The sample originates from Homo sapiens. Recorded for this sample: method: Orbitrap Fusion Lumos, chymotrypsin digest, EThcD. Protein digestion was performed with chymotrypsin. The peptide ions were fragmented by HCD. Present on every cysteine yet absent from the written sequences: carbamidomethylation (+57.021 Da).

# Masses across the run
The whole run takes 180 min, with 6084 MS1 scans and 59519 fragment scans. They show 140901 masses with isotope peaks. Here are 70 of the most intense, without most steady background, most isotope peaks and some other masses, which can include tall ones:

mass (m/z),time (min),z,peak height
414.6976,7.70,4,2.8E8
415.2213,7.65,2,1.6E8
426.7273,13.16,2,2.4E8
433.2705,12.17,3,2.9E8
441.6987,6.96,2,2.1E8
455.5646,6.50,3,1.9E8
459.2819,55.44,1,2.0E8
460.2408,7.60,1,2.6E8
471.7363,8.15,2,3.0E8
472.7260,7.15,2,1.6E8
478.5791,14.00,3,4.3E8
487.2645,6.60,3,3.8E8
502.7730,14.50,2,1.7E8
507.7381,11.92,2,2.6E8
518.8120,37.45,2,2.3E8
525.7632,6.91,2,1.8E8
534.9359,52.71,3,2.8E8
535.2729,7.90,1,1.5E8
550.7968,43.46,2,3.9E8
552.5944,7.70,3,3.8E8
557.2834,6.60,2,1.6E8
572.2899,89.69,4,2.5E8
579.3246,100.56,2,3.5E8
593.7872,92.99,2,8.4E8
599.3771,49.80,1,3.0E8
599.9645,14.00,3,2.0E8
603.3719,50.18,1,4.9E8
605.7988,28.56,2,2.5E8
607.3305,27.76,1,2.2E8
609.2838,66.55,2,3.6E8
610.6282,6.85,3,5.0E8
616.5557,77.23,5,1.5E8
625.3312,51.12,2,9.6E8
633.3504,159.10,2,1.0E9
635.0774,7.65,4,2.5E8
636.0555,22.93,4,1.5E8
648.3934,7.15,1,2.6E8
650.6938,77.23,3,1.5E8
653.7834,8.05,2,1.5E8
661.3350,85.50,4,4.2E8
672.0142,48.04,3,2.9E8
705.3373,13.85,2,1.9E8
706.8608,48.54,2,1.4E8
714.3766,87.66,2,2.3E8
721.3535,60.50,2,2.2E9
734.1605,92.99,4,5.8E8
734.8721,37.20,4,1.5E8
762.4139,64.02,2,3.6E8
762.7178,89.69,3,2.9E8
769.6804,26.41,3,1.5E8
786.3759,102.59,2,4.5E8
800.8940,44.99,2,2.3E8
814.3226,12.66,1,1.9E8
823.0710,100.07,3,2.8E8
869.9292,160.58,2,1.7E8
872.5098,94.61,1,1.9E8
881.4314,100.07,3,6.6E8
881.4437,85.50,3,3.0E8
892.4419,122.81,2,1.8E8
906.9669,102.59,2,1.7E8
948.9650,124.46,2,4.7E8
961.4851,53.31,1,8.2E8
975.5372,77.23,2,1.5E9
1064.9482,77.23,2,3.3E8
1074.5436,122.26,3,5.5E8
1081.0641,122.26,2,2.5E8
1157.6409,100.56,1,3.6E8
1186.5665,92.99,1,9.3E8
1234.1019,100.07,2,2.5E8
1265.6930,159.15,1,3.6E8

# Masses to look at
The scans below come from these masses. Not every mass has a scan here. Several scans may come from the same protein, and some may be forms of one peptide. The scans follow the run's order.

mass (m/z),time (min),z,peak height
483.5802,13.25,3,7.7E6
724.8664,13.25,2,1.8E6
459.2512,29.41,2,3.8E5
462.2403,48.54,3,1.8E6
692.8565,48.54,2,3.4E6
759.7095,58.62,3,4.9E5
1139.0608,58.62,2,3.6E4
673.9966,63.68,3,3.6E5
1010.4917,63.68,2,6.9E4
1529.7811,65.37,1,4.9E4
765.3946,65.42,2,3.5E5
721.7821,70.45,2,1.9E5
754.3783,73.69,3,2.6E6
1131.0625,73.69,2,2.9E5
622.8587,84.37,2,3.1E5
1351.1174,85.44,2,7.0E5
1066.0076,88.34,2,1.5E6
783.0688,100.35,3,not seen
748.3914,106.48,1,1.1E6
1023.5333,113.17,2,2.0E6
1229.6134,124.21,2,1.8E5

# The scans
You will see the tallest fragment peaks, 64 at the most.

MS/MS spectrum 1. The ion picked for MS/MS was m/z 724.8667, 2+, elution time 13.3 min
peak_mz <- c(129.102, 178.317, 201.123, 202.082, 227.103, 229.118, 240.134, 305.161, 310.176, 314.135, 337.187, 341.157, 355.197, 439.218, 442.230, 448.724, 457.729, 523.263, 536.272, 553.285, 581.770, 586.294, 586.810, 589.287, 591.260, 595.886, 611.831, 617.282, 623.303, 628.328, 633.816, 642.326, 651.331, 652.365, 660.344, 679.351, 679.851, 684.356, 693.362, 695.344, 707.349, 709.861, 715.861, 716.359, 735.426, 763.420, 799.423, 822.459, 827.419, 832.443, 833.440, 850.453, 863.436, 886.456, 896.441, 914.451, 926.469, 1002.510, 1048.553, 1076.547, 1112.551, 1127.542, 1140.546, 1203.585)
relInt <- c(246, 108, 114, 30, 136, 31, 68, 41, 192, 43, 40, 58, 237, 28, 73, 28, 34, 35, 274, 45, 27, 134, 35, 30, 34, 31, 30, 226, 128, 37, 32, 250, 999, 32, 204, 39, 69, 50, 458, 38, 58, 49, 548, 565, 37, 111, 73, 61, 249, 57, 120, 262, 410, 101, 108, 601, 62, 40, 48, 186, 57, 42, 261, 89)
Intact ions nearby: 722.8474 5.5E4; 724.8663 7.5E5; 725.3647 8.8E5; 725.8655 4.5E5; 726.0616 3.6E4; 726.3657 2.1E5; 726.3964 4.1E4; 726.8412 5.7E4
Annotated peaks: 201.12 (a2) | 202.08 (SN internal) | 229.12 (b2) | 305.16 (y2-NH3) | 523.26 (y4) | 586.29 (b5) | 633.82 (b12-NH3²⁺) | 642.33 (b12²⁺) | 660.34 (y12²⁺) | 679.35 (y6) | 715.86 (precursor-H2O²⁺) | 716.36 (precursor-NH3²⁺) | 863.44 (y8) | 926.47 (b9) | 1002.51 (y9-NH3) | 1127.54 (b11) | 1203.59 (y11-NH3)
Interpretation: EVSNRPSGVSNRF (0.99)
Source protein: Immunoglobulin lambda variable 2-14 (IGLV2-14, P01704)
Probable second peptide in the scan: M[+15.9949]QRGQPLSPEKY, charge 2, m/z 725.36; its peaks: 310.18 (y2) | 439.22 (y3) | 536.27 (y4) | 617.28 (b5) | 623.30 (y5) | 827.42 (b7) | 833.44 (y7) | 914.45 (b8) | 1140.55 (b10)

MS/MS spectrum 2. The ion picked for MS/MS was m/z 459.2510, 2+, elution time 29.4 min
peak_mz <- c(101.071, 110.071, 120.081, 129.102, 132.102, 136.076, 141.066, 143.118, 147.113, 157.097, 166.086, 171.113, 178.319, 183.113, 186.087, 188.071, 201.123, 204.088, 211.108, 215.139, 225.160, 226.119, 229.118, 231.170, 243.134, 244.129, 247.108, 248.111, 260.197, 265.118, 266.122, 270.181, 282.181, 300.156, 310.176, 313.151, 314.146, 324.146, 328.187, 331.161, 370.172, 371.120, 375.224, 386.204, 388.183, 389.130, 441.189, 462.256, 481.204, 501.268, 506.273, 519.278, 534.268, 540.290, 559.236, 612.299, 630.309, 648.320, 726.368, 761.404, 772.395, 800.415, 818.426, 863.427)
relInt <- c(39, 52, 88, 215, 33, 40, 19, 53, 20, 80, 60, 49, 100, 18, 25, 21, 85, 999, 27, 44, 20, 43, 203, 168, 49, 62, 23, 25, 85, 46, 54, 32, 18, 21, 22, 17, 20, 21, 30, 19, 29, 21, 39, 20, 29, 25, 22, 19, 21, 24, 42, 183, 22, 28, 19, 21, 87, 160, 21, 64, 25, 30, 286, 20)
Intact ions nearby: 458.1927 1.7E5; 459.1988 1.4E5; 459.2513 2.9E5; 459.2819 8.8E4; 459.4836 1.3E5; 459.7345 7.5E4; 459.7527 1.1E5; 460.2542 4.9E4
Annotated peaks: 129.10 (a2) | 132.10 (y1) | 157.10 (b2) | 260.20 (y2) | 270.18 (b3) | 300.16 (GLE internal) | 313.15 (SDK-H2O internal) | 331.16 (SDK internal) | 375.22 (y3) | 388.18 (GSDK internal) | 389.13 (EGSD internal) | 462.26 (y4) | 501.27 (y5-H2O) | 519.28 (y5) | 630.31 (y6-H2O) | 648.32 (y6) | 761.40 (y7) | 800.42 (y8-H2O) | 818.43 (y8)
Interpretation: VGLEGSDKL (0.99)
Source protein: Ficolin-2 (FCN2, Q15485) (or a close relative)

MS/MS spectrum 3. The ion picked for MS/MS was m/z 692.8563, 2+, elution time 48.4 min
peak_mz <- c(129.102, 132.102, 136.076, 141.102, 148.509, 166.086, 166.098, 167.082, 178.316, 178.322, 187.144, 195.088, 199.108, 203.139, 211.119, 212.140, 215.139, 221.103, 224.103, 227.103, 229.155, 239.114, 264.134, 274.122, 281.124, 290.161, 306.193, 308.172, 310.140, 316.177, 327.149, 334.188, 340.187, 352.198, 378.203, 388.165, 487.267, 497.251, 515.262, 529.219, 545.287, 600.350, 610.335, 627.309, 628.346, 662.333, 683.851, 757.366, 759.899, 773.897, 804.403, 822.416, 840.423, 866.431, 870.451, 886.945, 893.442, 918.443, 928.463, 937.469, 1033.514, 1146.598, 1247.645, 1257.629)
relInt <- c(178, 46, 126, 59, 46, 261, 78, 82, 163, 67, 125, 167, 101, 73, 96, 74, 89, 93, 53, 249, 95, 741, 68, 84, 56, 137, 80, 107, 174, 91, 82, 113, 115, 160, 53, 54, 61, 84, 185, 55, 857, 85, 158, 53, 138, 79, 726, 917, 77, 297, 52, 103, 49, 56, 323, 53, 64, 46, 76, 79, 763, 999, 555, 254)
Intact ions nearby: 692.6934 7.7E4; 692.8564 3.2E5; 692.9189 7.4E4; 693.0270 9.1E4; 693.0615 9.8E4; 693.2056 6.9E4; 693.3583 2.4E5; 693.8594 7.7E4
Annotated peaks: 132.10 (y1) | 136.08 (Y immonium) | 187.14 (TI-CO internal) | 211.12 (a2) | 215.14 (TI internal) | 221.10 (b2-H2O) | 229.16 (y2) | 239.11 (b2) | 334.19 (b3-H2O) | 352.20 (b3) | 378.20 (TIY internal) | 487.27 (a4) | 497.25 (b4-H2O) | 515.26 (b4) | 529.22 (PDCR internal) | 545.29 (y4) | 600.35 (a5) | 610.34 (b5-H2O) | 627.31 (b10²⁺) | 628.35 (b5) | 683.85 (precursor-H2O²⁺) | 757.37 (y6) | 822.42 (b7-H2O) | 840.42 (b7) | 870.45 (y7) | 1033.51 (y8) | 1146.60 (y9) | 1247.65 (y10)
Interpretation: HTIYLPDCRPL (0.99)
Source protein: Ficolin-2 (FCN2, Q15485) (or a close relative)

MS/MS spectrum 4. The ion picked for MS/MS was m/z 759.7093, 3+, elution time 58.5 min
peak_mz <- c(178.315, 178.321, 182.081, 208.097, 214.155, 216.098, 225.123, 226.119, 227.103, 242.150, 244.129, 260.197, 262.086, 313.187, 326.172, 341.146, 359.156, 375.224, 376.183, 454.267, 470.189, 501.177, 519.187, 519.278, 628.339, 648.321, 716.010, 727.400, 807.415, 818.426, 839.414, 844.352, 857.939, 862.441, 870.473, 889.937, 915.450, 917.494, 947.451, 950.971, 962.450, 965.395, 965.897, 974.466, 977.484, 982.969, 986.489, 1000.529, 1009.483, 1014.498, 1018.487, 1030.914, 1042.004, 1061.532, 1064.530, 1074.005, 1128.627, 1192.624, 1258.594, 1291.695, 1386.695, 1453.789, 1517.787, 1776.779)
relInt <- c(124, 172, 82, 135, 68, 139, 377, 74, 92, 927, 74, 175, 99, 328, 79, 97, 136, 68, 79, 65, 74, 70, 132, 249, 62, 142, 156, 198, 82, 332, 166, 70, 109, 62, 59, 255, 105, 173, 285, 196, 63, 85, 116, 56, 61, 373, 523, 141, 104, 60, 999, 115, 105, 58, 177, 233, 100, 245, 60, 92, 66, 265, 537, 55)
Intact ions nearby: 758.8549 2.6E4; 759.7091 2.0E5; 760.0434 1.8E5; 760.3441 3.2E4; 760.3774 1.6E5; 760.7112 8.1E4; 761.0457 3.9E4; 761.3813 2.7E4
Relative to scan 2, the neutral mass is about 1359.62 Da heavier. The peaks in common include scan 2's y2, y3, y5, y6 and y8.
Annotated peaks: 214.16 (a2) | 225.12 (b2-NH3) | 227.10 (PE internal) | 242.15 (b2) | 244.13 (DK internal) | 260.20 (y2) | 262.09 (TC internal) | 313.19 (b3) | 326.17 (PEV internal) | 359.16 (AADT internal) | 375.22 (y3) | 454.27 (PEVK internal) | 519.28 (y5) | 648.32 (y6) | 807.42 (y15-CH4SO²⁺) | 818.43 (y8) | 839.41 (y15²⁺) | 857.94 (y16-CH4SO²⁺) | 889.94 (y16²⁺) | 915.45 (y17-CH4SO²⁺) | 917.49 (y9) | 947.45 (y17²⁺) | 950.97 (y18-CH4SO²⁺) | 982.97 (y18²⁺) | 986.49 (y19-CH4SO²⁺) | 1000.53 (y10-CH4SO) | 1018.49 (y19²⁺) | 1064.53 (y10) | 1074.01 (y20-NH3²⁺) | 1128.63 (y11-CH4SO) | 1192.62 (y11) | 1291.70 (y12) | 1453.79 (y14-CH4SO) | 1517.79 (y14)
Interpretation: LQAADTCPEVKM[+15.9949]VGLEGSDKL (0.99)
Source protein: Ficolin-2 (FCN2, Q15485)

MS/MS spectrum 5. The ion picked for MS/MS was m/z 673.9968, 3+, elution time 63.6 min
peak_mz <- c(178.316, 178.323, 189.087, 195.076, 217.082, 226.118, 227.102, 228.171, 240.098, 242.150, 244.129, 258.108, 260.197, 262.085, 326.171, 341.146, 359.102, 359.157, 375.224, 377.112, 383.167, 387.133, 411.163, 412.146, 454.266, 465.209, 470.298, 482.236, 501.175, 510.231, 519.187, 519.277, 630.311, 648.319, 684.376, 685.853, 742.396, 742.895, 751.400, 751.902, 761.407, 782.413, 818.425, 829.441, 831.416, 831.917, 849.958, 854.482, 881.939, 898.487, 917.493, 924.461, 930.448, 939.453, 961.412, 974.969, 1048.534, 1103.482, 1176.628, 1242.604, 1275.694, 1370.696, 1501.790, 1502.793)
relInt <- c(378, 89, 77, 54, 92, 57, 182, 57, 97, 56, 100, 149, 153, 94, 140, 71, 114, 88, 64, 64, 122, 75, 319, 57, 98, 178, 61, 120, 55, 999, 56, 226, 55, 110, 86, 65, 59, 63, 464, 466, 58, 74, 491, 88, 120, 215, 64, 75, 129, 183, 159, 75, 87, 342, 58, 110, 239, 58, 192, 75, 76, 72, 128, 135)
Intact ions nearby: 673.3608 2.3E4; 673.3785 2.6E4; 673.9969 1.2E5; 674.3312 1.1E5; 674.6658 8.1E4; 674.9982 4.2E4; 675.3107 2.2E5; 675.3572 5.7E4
Compared with scan 2, this peptide measures about 1102.48 Da heavier. Recurring here: scan 2's y2, y3, y5, y6, y7 and y8.
Annotated peaks: 189.09 (DT-CO internal) | 217.08 (DT internal) | 227.10 (PE internal) | 228.17 (VK internal) | 240.10 (b3-H2O) | 244.13 (DK internal) | 258.11 (b3) | 260.20 (y2) | 262.09 (TC internal) | 326.17 (PEV internal) | 341.15 (b4-H2O) | 359.10 (DTC-H2O internal) | 359.16 (b4) | 375.22 (y3) | 377.11 (DTC internal) | 387.13 (CPE internal) | 454.27 (PEVK internal) | 501.18 (b5-H2O) | 519.19 (b5) | 519.28 (y5) | 630.31 (y6-H2O) | 648.32 (y6) | 684.38 (PEVKMV internal) | 742.40 (y14-H2O²⁺) | 742.90 (y14-H2O²⁺ iso1) | 751.40 (y14²⁺) | 751.90 (y14²⁺ iso1) | 761.41 (y7) | 818.43 (y8) | 831.42 (y15²⁺) | 831.92 (y15²⁺ iso1) | 881.94 (y16²⁺) | 917.49 (y9) | 930.45 (y17-H2O²⁺) | 939.45 (y17²⁺) | 974.97 (y18²⁺) | 1048.53 (y10) | 1103.48 (b10) | 1176.63 (y11) | 1275.69 (y12) | 1501.79 (y14) | 1502.79 (y14 iso1)
Interpretation: AADTCPEVKMVGLEGSDKL (0.99)
Source protein: Ficolin-2 (FCN2, Q15485)

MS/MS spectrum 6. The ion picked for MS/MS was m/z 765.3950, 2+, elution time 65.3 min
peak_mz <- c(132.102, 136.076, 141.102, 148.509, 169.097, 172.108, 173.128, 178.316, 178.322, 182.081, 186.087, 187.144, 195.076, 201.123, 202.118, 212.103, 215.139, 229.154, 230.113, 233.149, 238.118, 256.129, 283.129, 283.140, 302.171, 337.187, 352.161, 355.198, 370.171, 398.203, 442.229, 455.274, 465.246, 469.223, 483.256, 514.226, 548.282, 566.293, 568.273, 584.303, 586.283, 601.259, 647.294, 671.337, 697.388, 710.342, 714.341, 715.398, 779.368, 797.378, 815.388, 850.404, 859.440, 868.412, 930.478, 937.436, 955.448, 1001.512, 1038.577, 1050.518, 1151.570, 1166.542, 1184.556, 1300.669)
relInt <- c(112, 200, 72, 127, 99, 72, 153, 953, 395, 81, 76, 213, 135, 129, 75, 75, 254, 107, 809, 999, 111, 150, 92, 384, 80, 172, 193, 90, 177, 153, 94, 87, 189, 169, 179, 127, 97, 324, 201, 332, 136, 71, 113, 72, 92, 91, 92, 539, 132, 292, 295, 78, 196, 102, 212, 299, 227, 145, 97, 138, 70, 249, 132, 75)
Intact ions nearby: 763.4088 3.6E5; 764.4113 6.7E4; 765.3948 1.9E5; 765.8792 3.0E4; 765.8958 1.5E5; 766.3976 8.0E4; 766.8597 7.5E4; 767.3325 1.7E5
Annotated peaks: 132.10 (y1) | 141.10 (PA-CO internal) | 169.10 (PA internal) | 173.13 (SI-CO internal) | 186.09 (GQ internal) | 201.12 (SI internal) | 202.12 (a2) | 212.10 (b2-H2O) | 215.14 (y2-H2O) | 230.11 (b2) | 233.15 (y2) | 238.12 (PAS-H2O internal) | 256.13 (PAS internal) | 283.14 (PGQ internal) | 302.17 (SIT internal) | 355.20 (PASV internal) | 370.17 (SPGQ internal) | 398.20 (b4) | 442.23 (PASVS internal) | 483.26 (PGQSI internal) | 566.29 (b6-H2O) | 584.30 (b6) | 671.34 (b7) | 697.39 (y7-H2O) | 710.34 (b8-H2O) | 715.40 (y7) | 797.38 (b9-H2O) | 815.39 (b9) | 1166.54 (b13-H2O) | 1184.56 (b13) | 1300.67 (y14)
Interpretation: TQPASVSGSPGQSITI (0.99)
Source protein: Immunoglobulin lambda variable 2-14 (IGLV2-14, P01704) (or a close relative)

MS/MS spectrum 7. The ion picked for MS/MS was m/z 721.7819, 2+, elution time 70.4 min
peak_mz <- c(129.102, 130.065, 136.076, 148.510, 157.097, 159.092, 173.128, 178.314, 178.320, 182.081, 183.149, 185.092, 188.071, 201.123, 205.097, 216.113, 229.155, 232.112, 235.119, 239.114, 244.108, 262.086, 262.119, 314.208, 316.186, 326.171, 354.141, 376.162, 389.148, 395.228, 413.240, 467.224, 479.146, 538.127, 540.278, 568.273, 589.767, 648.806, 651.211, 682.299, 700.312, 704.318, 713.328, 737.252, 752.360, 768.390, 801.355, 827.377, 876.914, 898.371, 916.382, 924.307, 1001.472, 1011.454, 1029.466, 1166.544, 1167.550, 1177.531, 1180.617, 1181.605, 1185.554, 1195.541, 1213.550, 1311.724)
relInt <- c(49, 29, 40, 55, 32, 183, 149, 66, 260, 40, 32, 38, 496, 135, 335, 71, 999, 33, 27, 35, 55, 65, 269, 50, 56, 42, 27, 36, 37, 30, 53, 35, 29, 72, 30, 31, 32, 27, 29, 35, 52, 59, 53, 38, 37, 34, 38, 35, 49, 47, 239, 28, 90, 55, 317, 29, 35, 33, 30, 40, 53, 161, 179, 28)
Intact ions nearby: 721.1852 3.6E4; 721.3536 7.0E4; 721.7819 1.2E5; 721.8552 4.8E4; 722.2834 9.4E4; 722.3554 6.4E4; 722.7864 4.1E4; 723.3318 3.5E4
Annotated peaks: 159.09 (W immonium) | 173.13 (a2) | 201.12 (b2) | 205.10 (y1) | 244.11 (y2-H2O) | 262.12 (y2) | 314.21 (b3) | 376.16 (y4)
Interpretation: TVLCDM[+15.9949]DTDGGGW (0.90)
Source protein: Ficolin-2 (FCN2, Q15485) (or a close relative)

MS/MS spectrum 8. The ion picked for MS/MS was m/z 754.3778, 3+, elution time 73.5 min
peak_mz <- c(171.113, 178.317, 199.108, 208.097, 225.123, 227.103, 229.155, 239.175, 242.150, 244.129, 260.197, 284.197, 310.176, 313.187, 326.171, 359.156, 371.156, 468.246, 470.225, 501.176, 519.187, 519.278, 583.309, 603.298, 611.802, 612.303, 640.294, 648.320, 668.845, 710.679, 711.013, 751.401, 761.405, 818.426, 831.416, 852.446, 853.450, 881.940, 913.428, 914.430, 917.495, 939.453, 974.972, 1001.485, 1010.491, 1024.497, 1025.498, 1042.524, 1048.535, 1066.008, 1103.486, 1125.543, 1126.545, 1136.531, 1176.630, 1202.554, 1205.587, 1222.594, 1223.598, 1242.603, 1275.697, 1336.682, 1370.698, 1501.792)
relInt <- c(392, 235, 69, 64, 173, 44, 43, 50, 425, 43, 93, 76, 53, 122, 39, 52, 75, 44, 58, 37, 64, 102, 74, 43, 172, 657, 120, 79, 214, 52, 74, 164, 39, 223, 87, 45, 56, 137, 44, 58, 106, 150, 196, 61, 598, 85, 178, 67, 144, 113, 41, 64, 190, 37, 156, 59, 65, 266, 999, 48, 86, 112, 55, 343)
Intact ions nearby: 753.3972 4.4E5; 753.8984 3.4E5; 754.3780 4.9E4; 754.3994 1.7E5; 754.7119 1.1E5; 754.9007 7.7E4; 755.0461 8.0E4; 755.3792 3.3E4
Relative to scan 4, the neutral mass is about 15.99 Da lighter. Recurring here: that scan's b2, b3, y2, y5, y6, y8 and y9. Moved by the same mass, divided by the ion's charge: that scan's y10 to 1048.54, y11 to 1176.63, y12 to 1275.70, y14 to 1501.79, y15²⁺ to 831.42.
Annotated peaks: 171.11 (GL internal) | 199.11 (PE-CO internal) | 225.12 (b2-NH3) | 227.10 (PE internal) | 242.15 (b2) | 244.13 (DK internal) | 260.20 (y2) | 313.19 (b3) | 326.17 (PEV internal) | 359.16 (AADT internal) | 519.28 (y5) | 648.32 (y6) | 751.40 (y14²⁺) | 761.41 (y7) | 818.43 (y8) | 831.42 (y15²⁺) | 881.94 (y16²⁺) | 917.50 (y9) | 939.45 (y17²⁺) | 974.97 (y18²⁺) | 1010.49 (y19²⁺) | 1048.54 (y10) | 1066.01 (y20-NH3²⁺) | 1176.63 (y11) | 1275.70 (y12) | 1501.79 (y14)
Interpretation: LQAADTCPEVKMVGLEGSDKL (0.99)
Source protein: Ficolin-2 (FCN2, Q15485)

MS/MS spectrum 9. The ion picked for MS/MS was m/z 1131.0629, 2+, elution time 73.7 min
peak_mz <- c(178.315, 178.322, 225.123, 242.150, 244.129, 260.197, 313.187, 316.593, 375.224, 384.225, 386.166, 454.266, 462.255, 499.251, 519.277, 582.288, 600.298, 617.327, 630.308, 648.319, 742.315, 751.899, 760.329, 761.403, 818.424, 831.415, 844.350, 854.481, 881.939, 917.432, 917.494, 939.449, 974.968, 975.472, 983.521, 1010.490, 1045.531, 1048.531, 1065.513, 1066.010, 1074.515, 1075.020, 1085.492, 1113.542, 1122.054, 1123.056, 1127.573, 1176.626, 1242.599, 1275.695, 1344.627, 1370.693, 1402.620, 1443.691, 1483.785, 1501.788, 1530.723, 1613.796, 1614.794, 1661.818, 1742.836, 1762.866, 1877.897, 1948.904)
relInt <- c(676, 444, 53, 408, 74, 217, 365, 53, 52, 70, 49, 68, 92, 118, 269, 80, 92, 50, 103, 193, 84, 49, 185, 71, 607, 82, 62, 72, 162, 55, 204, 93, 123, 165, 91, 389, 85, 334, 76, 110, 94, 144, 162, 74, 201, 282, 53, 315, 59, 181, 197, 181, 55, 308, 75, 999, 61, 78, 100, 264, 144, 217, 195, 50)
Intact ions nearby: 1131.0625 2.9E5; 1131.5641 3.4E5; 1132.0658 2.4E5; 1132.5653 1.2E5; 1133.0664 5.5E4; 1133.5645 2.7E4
Same neutral mass as scan 8, in a different charge state and at about the same time. Shared peaks include scan 8's y11, y12, y14, y15²⁺, y16²⁺, y17²⁺, y18²⁺ and y19²⁺.
Annotated peaks: 225.12 (b2-NH3) | 242.15 (b2) | 244.13 (DK internal) | 260.20 (y2) | 313.19 (b3) | 375.22 (y3) | 384.23 (b4) | 386.17 (QAAD internal) | 454.27 (PEVK internal) | 462.26 (y4) | 499.25 (b5) | 519.28 (y5) | 582.29 (b6-H2O) | 600.30 (b6) | 630.31 (y6-H2O) | 648.32 (y6) | 742.32 (b7-H2O) | 760.33 (b7) | 761.40 (y7) | 818.42 (y8) | 831.42 (y15²⁺) | 881.94 (y16²⁺) | 917.49 (y9) | 939.45 (y17²⁺) | 974.97 (y18²⁺) | 975.47 (y18²⁺ iso1) | 1010.49 (y19²⁺) | 1048.53 (y10) | 1065.51 (b20²⁺) | 1066.01 (y20-NH3²⁺) | 1074.52 (y20²⁺) | 1075.02 (y20²⁺ iso1) | 1085.49 (b10) | 1122.05 (precursor-H2O²⁺) | 1176.63 (y11) | 1275.70 (y12) | 1344.63 (b12) | 1443.69 (b13) | 1483.79 (y14-H2O) | 1501.79 (y14) | 1613.80 (b15) | 1614.79 (b15 iso1) | 1661.82 (y15) | 1742.84 (b16) | 1762.87 (y16) | 1877.90 (y17)
Interpretation: LQAADTCPEVKMVGLEGSDKL (0.99)
Source protein: Ficolin-2 (FCN2, Q15485)

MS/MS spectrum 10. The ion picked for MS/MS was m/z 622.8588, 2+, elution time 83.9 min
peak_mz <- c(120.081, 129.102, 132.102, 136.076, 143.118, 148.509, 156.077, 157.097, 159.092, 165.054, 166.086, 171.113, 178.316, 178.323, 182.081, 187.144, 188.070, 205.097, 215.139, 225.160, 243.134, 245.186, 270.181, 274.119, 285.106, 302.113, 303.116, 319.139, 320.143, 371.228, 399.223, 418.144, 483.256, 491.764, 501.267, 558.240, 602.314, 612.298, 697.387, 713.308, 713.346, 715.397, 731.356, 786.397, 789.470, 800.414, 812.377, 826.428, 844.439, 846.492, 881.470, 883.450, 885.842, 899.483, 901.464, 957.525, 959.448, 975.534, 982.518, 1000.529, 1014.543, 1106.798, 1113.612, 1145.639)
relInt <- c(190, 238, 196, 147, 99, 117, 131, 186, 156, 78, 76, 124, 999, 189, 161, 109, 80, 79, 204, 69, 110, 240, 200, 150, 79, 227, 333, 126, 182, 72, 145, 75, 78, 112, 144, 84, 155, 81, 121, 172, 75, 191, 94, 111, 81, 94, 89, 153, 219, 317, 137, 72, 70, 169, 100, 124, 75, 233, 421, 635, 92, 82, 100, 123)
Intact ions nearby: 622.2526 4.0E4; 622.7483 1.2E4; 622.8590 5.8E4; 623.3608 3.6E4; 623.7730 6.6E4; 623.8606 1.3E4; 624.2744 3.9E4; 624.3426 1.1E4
Compared with scan 2, this peptide measures about 327.22 Da heavier. Recurring here: scan 2's b2, b3 and y1. Shifted by that mass: that scan's y4 to 789.47 (y7 here), y5 to 846.49 (y8 here), y6 to 975.53 (y9 here), y8 to 1145.64 (y11 here).
Annotated peaks: 129.10 (a2) | 132.10 (y1) | 157.10 (b2) | 245.19 (y2) | 270.18 (b3) | 371.23 (a4) | 399.22 (b4) | 491.76 (b10-H2O²⁺) | 786.40 (b8) | 789.47 (y7) | 846.49 (y8) | 881.47 (b9-H2O) | 899.48 (b9) | 957.53 (y9-H2O) | 975.53 (y9) | 982.52 (b10-H2O) | 1000.53 (b10) | 1113.61 (b11) | 1145.64 (y11)
Interpretation: VGLEGSDKLTIL (0.99)
Source protein: Ficolin-2 (FCN2, Q15485) (or a close relative)

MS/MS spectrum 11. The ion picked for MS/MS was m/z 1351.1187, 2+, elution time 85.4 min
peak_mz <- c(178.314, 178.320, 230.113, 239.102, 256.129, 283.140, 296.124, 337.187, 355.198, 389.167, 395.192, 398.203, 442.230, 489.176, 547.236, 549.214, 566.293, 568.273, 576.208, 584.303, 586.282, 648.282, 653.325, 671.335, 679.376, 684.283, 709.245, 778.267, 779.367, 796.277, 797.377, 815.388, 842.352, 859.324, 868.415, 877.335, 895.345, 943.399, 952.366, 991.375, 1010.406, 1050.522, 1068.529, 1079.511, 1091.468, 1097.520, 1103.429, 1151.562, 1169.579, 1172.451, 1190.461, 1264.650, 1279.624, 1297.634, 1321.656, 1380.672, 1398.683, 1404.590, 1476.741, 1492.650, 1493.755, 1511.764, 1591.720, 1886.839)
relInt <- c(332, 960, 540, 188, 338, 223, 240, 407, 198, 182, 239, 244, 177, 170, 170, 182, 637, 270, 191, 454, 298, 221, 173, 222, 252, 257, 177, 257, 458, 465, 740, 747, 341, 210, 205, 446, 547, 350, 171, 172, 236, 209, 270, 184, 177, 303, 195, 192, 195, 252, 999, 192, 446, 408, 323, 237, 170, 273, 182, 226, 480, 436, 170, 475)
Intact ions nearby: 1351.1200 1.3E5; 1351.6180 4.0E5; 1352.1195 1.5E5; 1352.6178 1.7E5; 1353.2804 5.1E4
Against scan 6, this peptide measures about 1171.45 Da heavier. Shared peaks include that scan's b2, b4, b6, b7 and b9. Moved by the same mass: scan 6's y2 to 1404.59 (y14 here), y7 to 1886.84 (y19 here).
Annotated peaks: 230.11 (b2) | 239.10 (y2) | 256.13 (PAS internal) | 283.14 (PGQ internal) | 296.12 (y3) | 355.20 (PASV internal) | 389.17 (SSDV internal) | 395.19 (y4) | 398.20 (b4) | 442.23 (PASVS internal) | 566.29 (b6-H2O) | 584.30 (b6) | 653.33 (b7-H2O) | 671.34 (b7) | 684.28 (y7) | 797.38 (b9-H2O) | 815.39 (b9) | 842.35 (y9) | 943.40 (y10) | 1079.51 (b12-H2O) | 1097.52 (b12) | 1103.43 (y11) | 1172.45 (y12-H2O) | 1190.46 (y12) | 1279.62 (b14-H2O) | 1297.63 (b14) | 1380.67 (b15-H2O) | 1398.68 (b15) | 1404.59 (y14) | 1493.76 (b16-H2O) | 1511.76 (b16) | 1886.84 (y19)
Interpretation: TQPASVSGSPGQSITISCTGTSSDVGGY (0.99)
Source protein: Immunoglobulin lambda variable 2-14 (IGLV2-14, P01704)

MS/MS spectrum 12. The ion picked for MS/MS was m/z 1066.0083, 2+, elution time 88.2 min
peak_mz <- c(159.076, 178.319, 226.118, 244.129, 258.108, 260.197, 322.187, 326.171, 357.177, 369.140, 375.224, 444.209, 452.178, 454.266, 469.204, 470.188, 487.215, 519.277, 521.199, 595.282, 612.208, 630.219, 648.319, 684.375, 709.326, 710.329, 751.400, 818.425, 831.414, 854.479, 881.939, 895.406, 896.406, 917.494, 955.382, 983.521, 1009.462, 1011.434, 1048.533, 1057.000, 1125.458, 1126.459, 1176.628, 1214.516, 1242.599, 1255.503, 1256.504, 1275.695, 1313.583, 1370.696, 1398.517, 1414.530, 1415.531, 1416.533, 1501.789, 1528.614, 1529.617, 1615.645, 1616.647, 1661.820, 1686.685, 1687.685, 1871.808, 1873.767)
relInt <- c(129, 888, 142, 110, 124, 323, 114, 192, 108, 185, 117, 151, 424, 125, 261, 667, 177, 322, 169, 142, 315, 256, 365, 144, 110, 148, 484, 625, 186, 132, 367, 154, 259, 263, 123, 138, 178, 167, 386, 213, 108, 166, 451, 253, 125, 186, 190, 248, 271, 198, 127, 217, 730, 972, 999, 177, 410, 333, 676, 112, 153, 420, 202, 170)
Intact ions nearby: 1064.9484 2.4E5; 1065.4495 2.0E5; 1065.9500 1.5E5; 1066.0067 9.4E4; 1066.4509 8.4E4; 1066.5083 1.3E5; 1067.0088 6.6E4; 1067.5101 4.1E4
Against scan 5, this peptide measures about 111.03 Da heavier. Shared peaks include that scan's y9, y10, y11, y12, y14, y14²⁺, y15²⁺ and y16²⁺. Moved by the same mass: scan 5's b3 to 369.14 (b4 here), b4 to 470.19 (b5 here), b5 to 630.22 (b6 here), b10 to 1214.52 (b11 here).
Annotated peaks: 226.12 (a3) | 244.13 (DK internal) | 258.11 (AAD internal) | 260.20 (y2) | 326.17 (PEV internal) | 357.18 (GLEG internal) | 369.14 (b4) | 375.22 (y3) | 452.18 (b5-H2O) | 454.27 (PEVK internal) | 470.19 (b5) | 519.28 (y5) | 612.21 (b6-H2O) | 630.22 (b6) | 648.32 (y6) | 684.38 (PEVKMV internal) | 751.40 (y14²⁺) | 818.43 (y8) | 831.41 (y15²⁺) | 881.94 (y16²⁺) | 917.49 (y9) | 955.38 (b9) | 1048.53 (y10) | 1057.00 (precursor-H2O²⁺) | 1176.63 (y11) | 1214.52 (b11) | 1275.70 (y12) | 1313.58 (b12) | 1501.79 (y14) | 1661.82 (y15) | 1871.81 (b18)
Interpretation: [-17.0265]-QAADTCPEVKMVGLEGSDKL (0.99)
Source protein: Ficolin-2 (FCN2, Q15485)
Probable second peptide in the scan: SAVGEASICEDDWNSGERF, charge 2, m/z 1064.95; its peaks: 159.08 (b2) | 322.19 (y2) | 444.21 (b5) | 595.28 (y5) | 709.33 (y6) | 895.41 (y7) | 1125.46 (y9) | 1414.53 (y11)

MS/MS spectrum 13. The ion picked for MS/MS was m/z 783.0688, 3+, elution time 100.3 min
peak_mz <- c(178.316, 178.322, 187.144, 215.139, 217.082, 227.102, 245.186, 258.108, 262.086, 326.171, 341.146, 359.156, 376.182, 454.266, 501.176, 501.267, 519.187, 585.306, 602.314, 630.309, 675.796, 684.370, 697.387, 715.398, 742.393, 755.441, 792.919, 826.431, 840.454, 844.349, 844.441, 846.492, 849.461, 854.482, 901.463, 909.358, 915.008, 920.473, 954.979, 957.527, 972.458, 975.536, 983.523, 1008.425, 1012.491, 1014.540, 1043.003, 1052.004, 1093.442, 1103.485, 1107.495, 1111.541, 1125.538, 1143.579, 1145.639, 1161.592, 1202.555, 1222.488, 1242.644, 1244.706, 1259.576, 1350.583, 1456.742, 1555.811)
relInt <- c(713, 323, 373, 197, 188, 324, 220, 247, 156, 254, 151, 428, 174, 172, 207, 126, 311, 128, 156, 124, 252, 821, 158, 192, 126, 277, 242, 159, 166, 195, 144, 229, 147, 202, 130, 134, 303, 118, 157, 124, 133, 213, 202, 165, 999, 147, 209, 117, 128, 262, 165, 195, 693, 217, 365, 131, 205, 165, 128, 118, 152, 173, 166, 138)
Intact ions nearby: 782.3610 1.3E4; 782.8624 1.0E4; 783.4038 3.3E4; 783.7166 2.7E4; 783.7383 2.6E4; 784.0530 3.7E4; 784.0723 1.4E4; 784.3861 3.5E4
Compared with scan 5, the neutral mass is about 327.22 Da heavier. The peaks in common include scan 5's b3, b4, b5 and b10. Shifted by that mass, divided by the ion's charge: scan 5's y5 to 846.49 (y8 here), y6 to 975.54 (y9 here), y8 to 1145.64 (y11 here), y9 to 1244.71 (y12 here), y14²⁺ to 915.01 (y17²⁺ here).
Annotated peaks: 245.19 (y2) | 258.11 (b3) | 326.17 (PEV internal) | 341.15 (b4-H2O) | 359.16 (b4) | 454.27 (PEVK internal) | 501.18 (b5-H2O) | 519.19 (b5) | 585.31 (PEVKM internal) | 684.37 (PEVKMV internal) | 844.35 (b8) | 846.49 (y8) | 915.01 (y17²⁺) | 957.53 (y9-H2O) | 975.54 (y9) | 1043.00 (b20-H2O²⁺) | 1052.00 (b20²⁺) | 1103.49 (b10) | 1145.64 (y11) | 1202.56 (b11) | 1244.71 (y12) | 1259.58 (b12)
Interpretation: AADTCPEVKMVGLEGSDKLTIL (0.99)
Source protein: Ficolin-2 (FCN2, Q15485)

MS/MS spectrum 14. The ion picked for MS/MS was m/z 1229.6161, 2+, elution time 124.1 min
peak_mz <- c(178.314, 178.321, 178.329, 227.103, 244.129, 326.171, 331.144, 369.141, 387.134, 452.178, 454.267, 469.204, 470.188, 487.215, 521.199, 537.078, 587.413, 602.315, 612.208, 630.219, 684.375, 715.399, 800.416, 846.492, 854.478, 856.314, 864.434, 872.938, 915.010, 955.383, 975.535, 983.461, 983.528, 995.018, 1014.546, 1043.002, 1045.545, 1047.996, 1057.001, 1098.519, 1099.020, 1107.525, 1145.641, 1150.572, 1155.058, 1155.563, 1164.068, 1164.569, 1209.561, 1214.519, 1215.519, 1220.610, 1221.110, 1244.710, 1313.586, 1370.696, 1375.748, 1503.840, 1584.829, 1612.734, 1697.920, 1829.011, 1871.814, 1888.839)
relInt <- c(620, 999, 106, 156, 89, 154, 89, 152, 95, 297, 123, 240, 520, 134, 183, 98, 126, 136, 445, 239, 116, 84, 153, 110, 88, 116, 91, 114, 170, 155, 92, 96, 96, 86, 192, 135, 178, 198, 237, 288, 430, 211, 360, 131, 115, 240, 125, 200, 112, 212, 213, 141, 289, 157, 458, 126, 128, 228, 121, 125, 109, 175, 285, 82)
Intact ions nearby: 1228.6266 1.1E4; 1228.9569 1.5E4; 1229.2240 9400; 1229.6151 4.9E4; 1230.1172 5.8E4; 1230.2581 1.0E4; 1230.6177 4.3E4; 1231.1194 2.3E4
Against scan 12, the neutral mass is about 327.22 Da heavier. Shared peaks include scan 12's b4, b5, b6, b9, b11, b12 and b18. Moved by the same mass: that scan's y2 to 587.41 (y5 here), y5 to 846.49 (y8 here), y6 to 975.54 (y9 here), y8 to 1145.64 (y11 here), y9 to 1244.71 (y12 here).
Annotated peaks: 227.10 (PE internal) | 244.13 (DK internal) | 326.17 (PEV internal) | 369.14 (b4) | 387.13 (CPE internal) | 452.18 (b5-H2O) | 454.27 (PEVK internal) | 470.19 (b5) | 587.41 (y5) | 612.21 (b6-H2O) | 630.22 (b6) | 684.38 (PEVKMV internal) | 846.49 (y8) | 856.31 (b8) | 915.01 (y17²⁺) | 955.38 (b9) | 975.54 (y9) | 995.02 (y18²⁺) | 1045.55 (y19²⁺) | 1048.00 (b20-H2O²⁺) | 1057.00 (b20²⁺) | 1098.52 (b21-H2O²⁺) | 1099.02 (b21-NH3²⁺) | 1107.53 (b21²⁺) | 1145.64 (y11) | 1155.06 (b22-H2O²⁺) | 1155.56 (b22-NH3²⁺) | 1164.07 (b22²⁺) | 1164.57 (b22²⁺ iso1) | 1214.52 (b11) | 1215.52 (b11 iso1) | 1220.61 (precursor-H2O²⁺) | 1221.11 (precursor-NH3²⁺) | 1244.71 (y12) | 1313.59 (b12) | 1375.75 (y13) | 1503.84 (y14) | 1612.73 (b15) | 1829.01 (y17) | 1871.81 (b18)
Interpretation: [-17.0265]-QAADTCPEVKMVGLEGSDKLTIL (0.99)
Source protein: Ficolin-2 (FCN2, Q15485)

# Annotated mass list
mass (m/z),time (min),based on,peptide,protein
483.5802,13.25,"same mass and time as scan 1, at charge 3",EVSNRPSGVSNRF,IGLV2-14
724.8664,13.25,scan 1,EVSNRPSGVSNRF,IGLV2-14
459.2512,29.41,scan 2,VGLEGSDKL,FCN2 (or a close relative)
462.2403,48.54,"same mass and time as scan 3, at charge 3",HTIYLPDCRPL,FCN2 (or a close relative)
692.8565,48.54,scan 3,HTIYLPDCRPL,FCN2 (or a close relative)
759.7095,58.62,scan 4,LQAADTCPEVKM[+15.9949]VGLEGSDKL,FCN2
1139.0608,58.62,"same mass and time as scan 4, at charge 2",LQAADTCPEVKM[+15.9949]VGLEGSDKL,FCN2
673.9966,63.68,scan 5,AADTCPEVKMVGLEGSDKL,FCN2
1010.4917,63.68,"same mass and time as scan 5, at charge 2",AADTCPEVKMVGLEGSDKL,FCN2
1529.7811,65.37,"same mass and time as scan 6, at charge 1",TQPASVSGSPGQSITI,IGLV2-14 (or a close relative)
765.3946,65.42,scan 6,TQPASVSGSPGQSITI,IGLV2-14 (or a close relative)
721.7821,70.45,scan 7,TVLCDM[+15.9949]DTDGGGW,FCN2 (or a close relative)
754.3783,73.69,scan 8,LQAADTCPEVKMVGLEGSDKL,FCN2
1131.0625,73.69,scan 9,LQAADTCPEVKMVGLEGSDKL,FCN2
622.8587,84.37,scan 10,VGLEGSDKLTIL,FCN2 (or a close relative)
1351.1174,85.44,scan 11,TQPASVSGSPGQSITISCTGTSSDVGGY,IGLV2-14
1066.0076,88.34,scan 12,[-17.0265]-QAADTCPEVKMVGLEGSDKL,FCN2
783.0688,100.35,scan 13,AADTCPEVKMVGLEGSDKLTIL,FCN2
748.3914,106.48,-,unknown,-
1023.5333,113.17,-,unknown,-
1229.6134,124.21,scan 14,[-17.0265]-QAADTCPEVKMVGLEGSDKLTIL,FCN2

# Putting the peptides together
- Scans 1, 6 and 11: 3 peptides of Immunoglobulin lambda variable 2-14 (IGLV2-14, P01704). These scans cover residues 24-51 and 71-83 of its 120 residues. 1 of the peptides could also come from a close relative.
- Scans 2, 3, 4, 5, 7, 8, 9, 10, 12, 13 and 14: 9 peptides of Ficolin-2 (FCN2, Q15485). These scans cover residues 26-49 and 119-142 of its 313 residues. 4 of the peptides could also come from a close relative.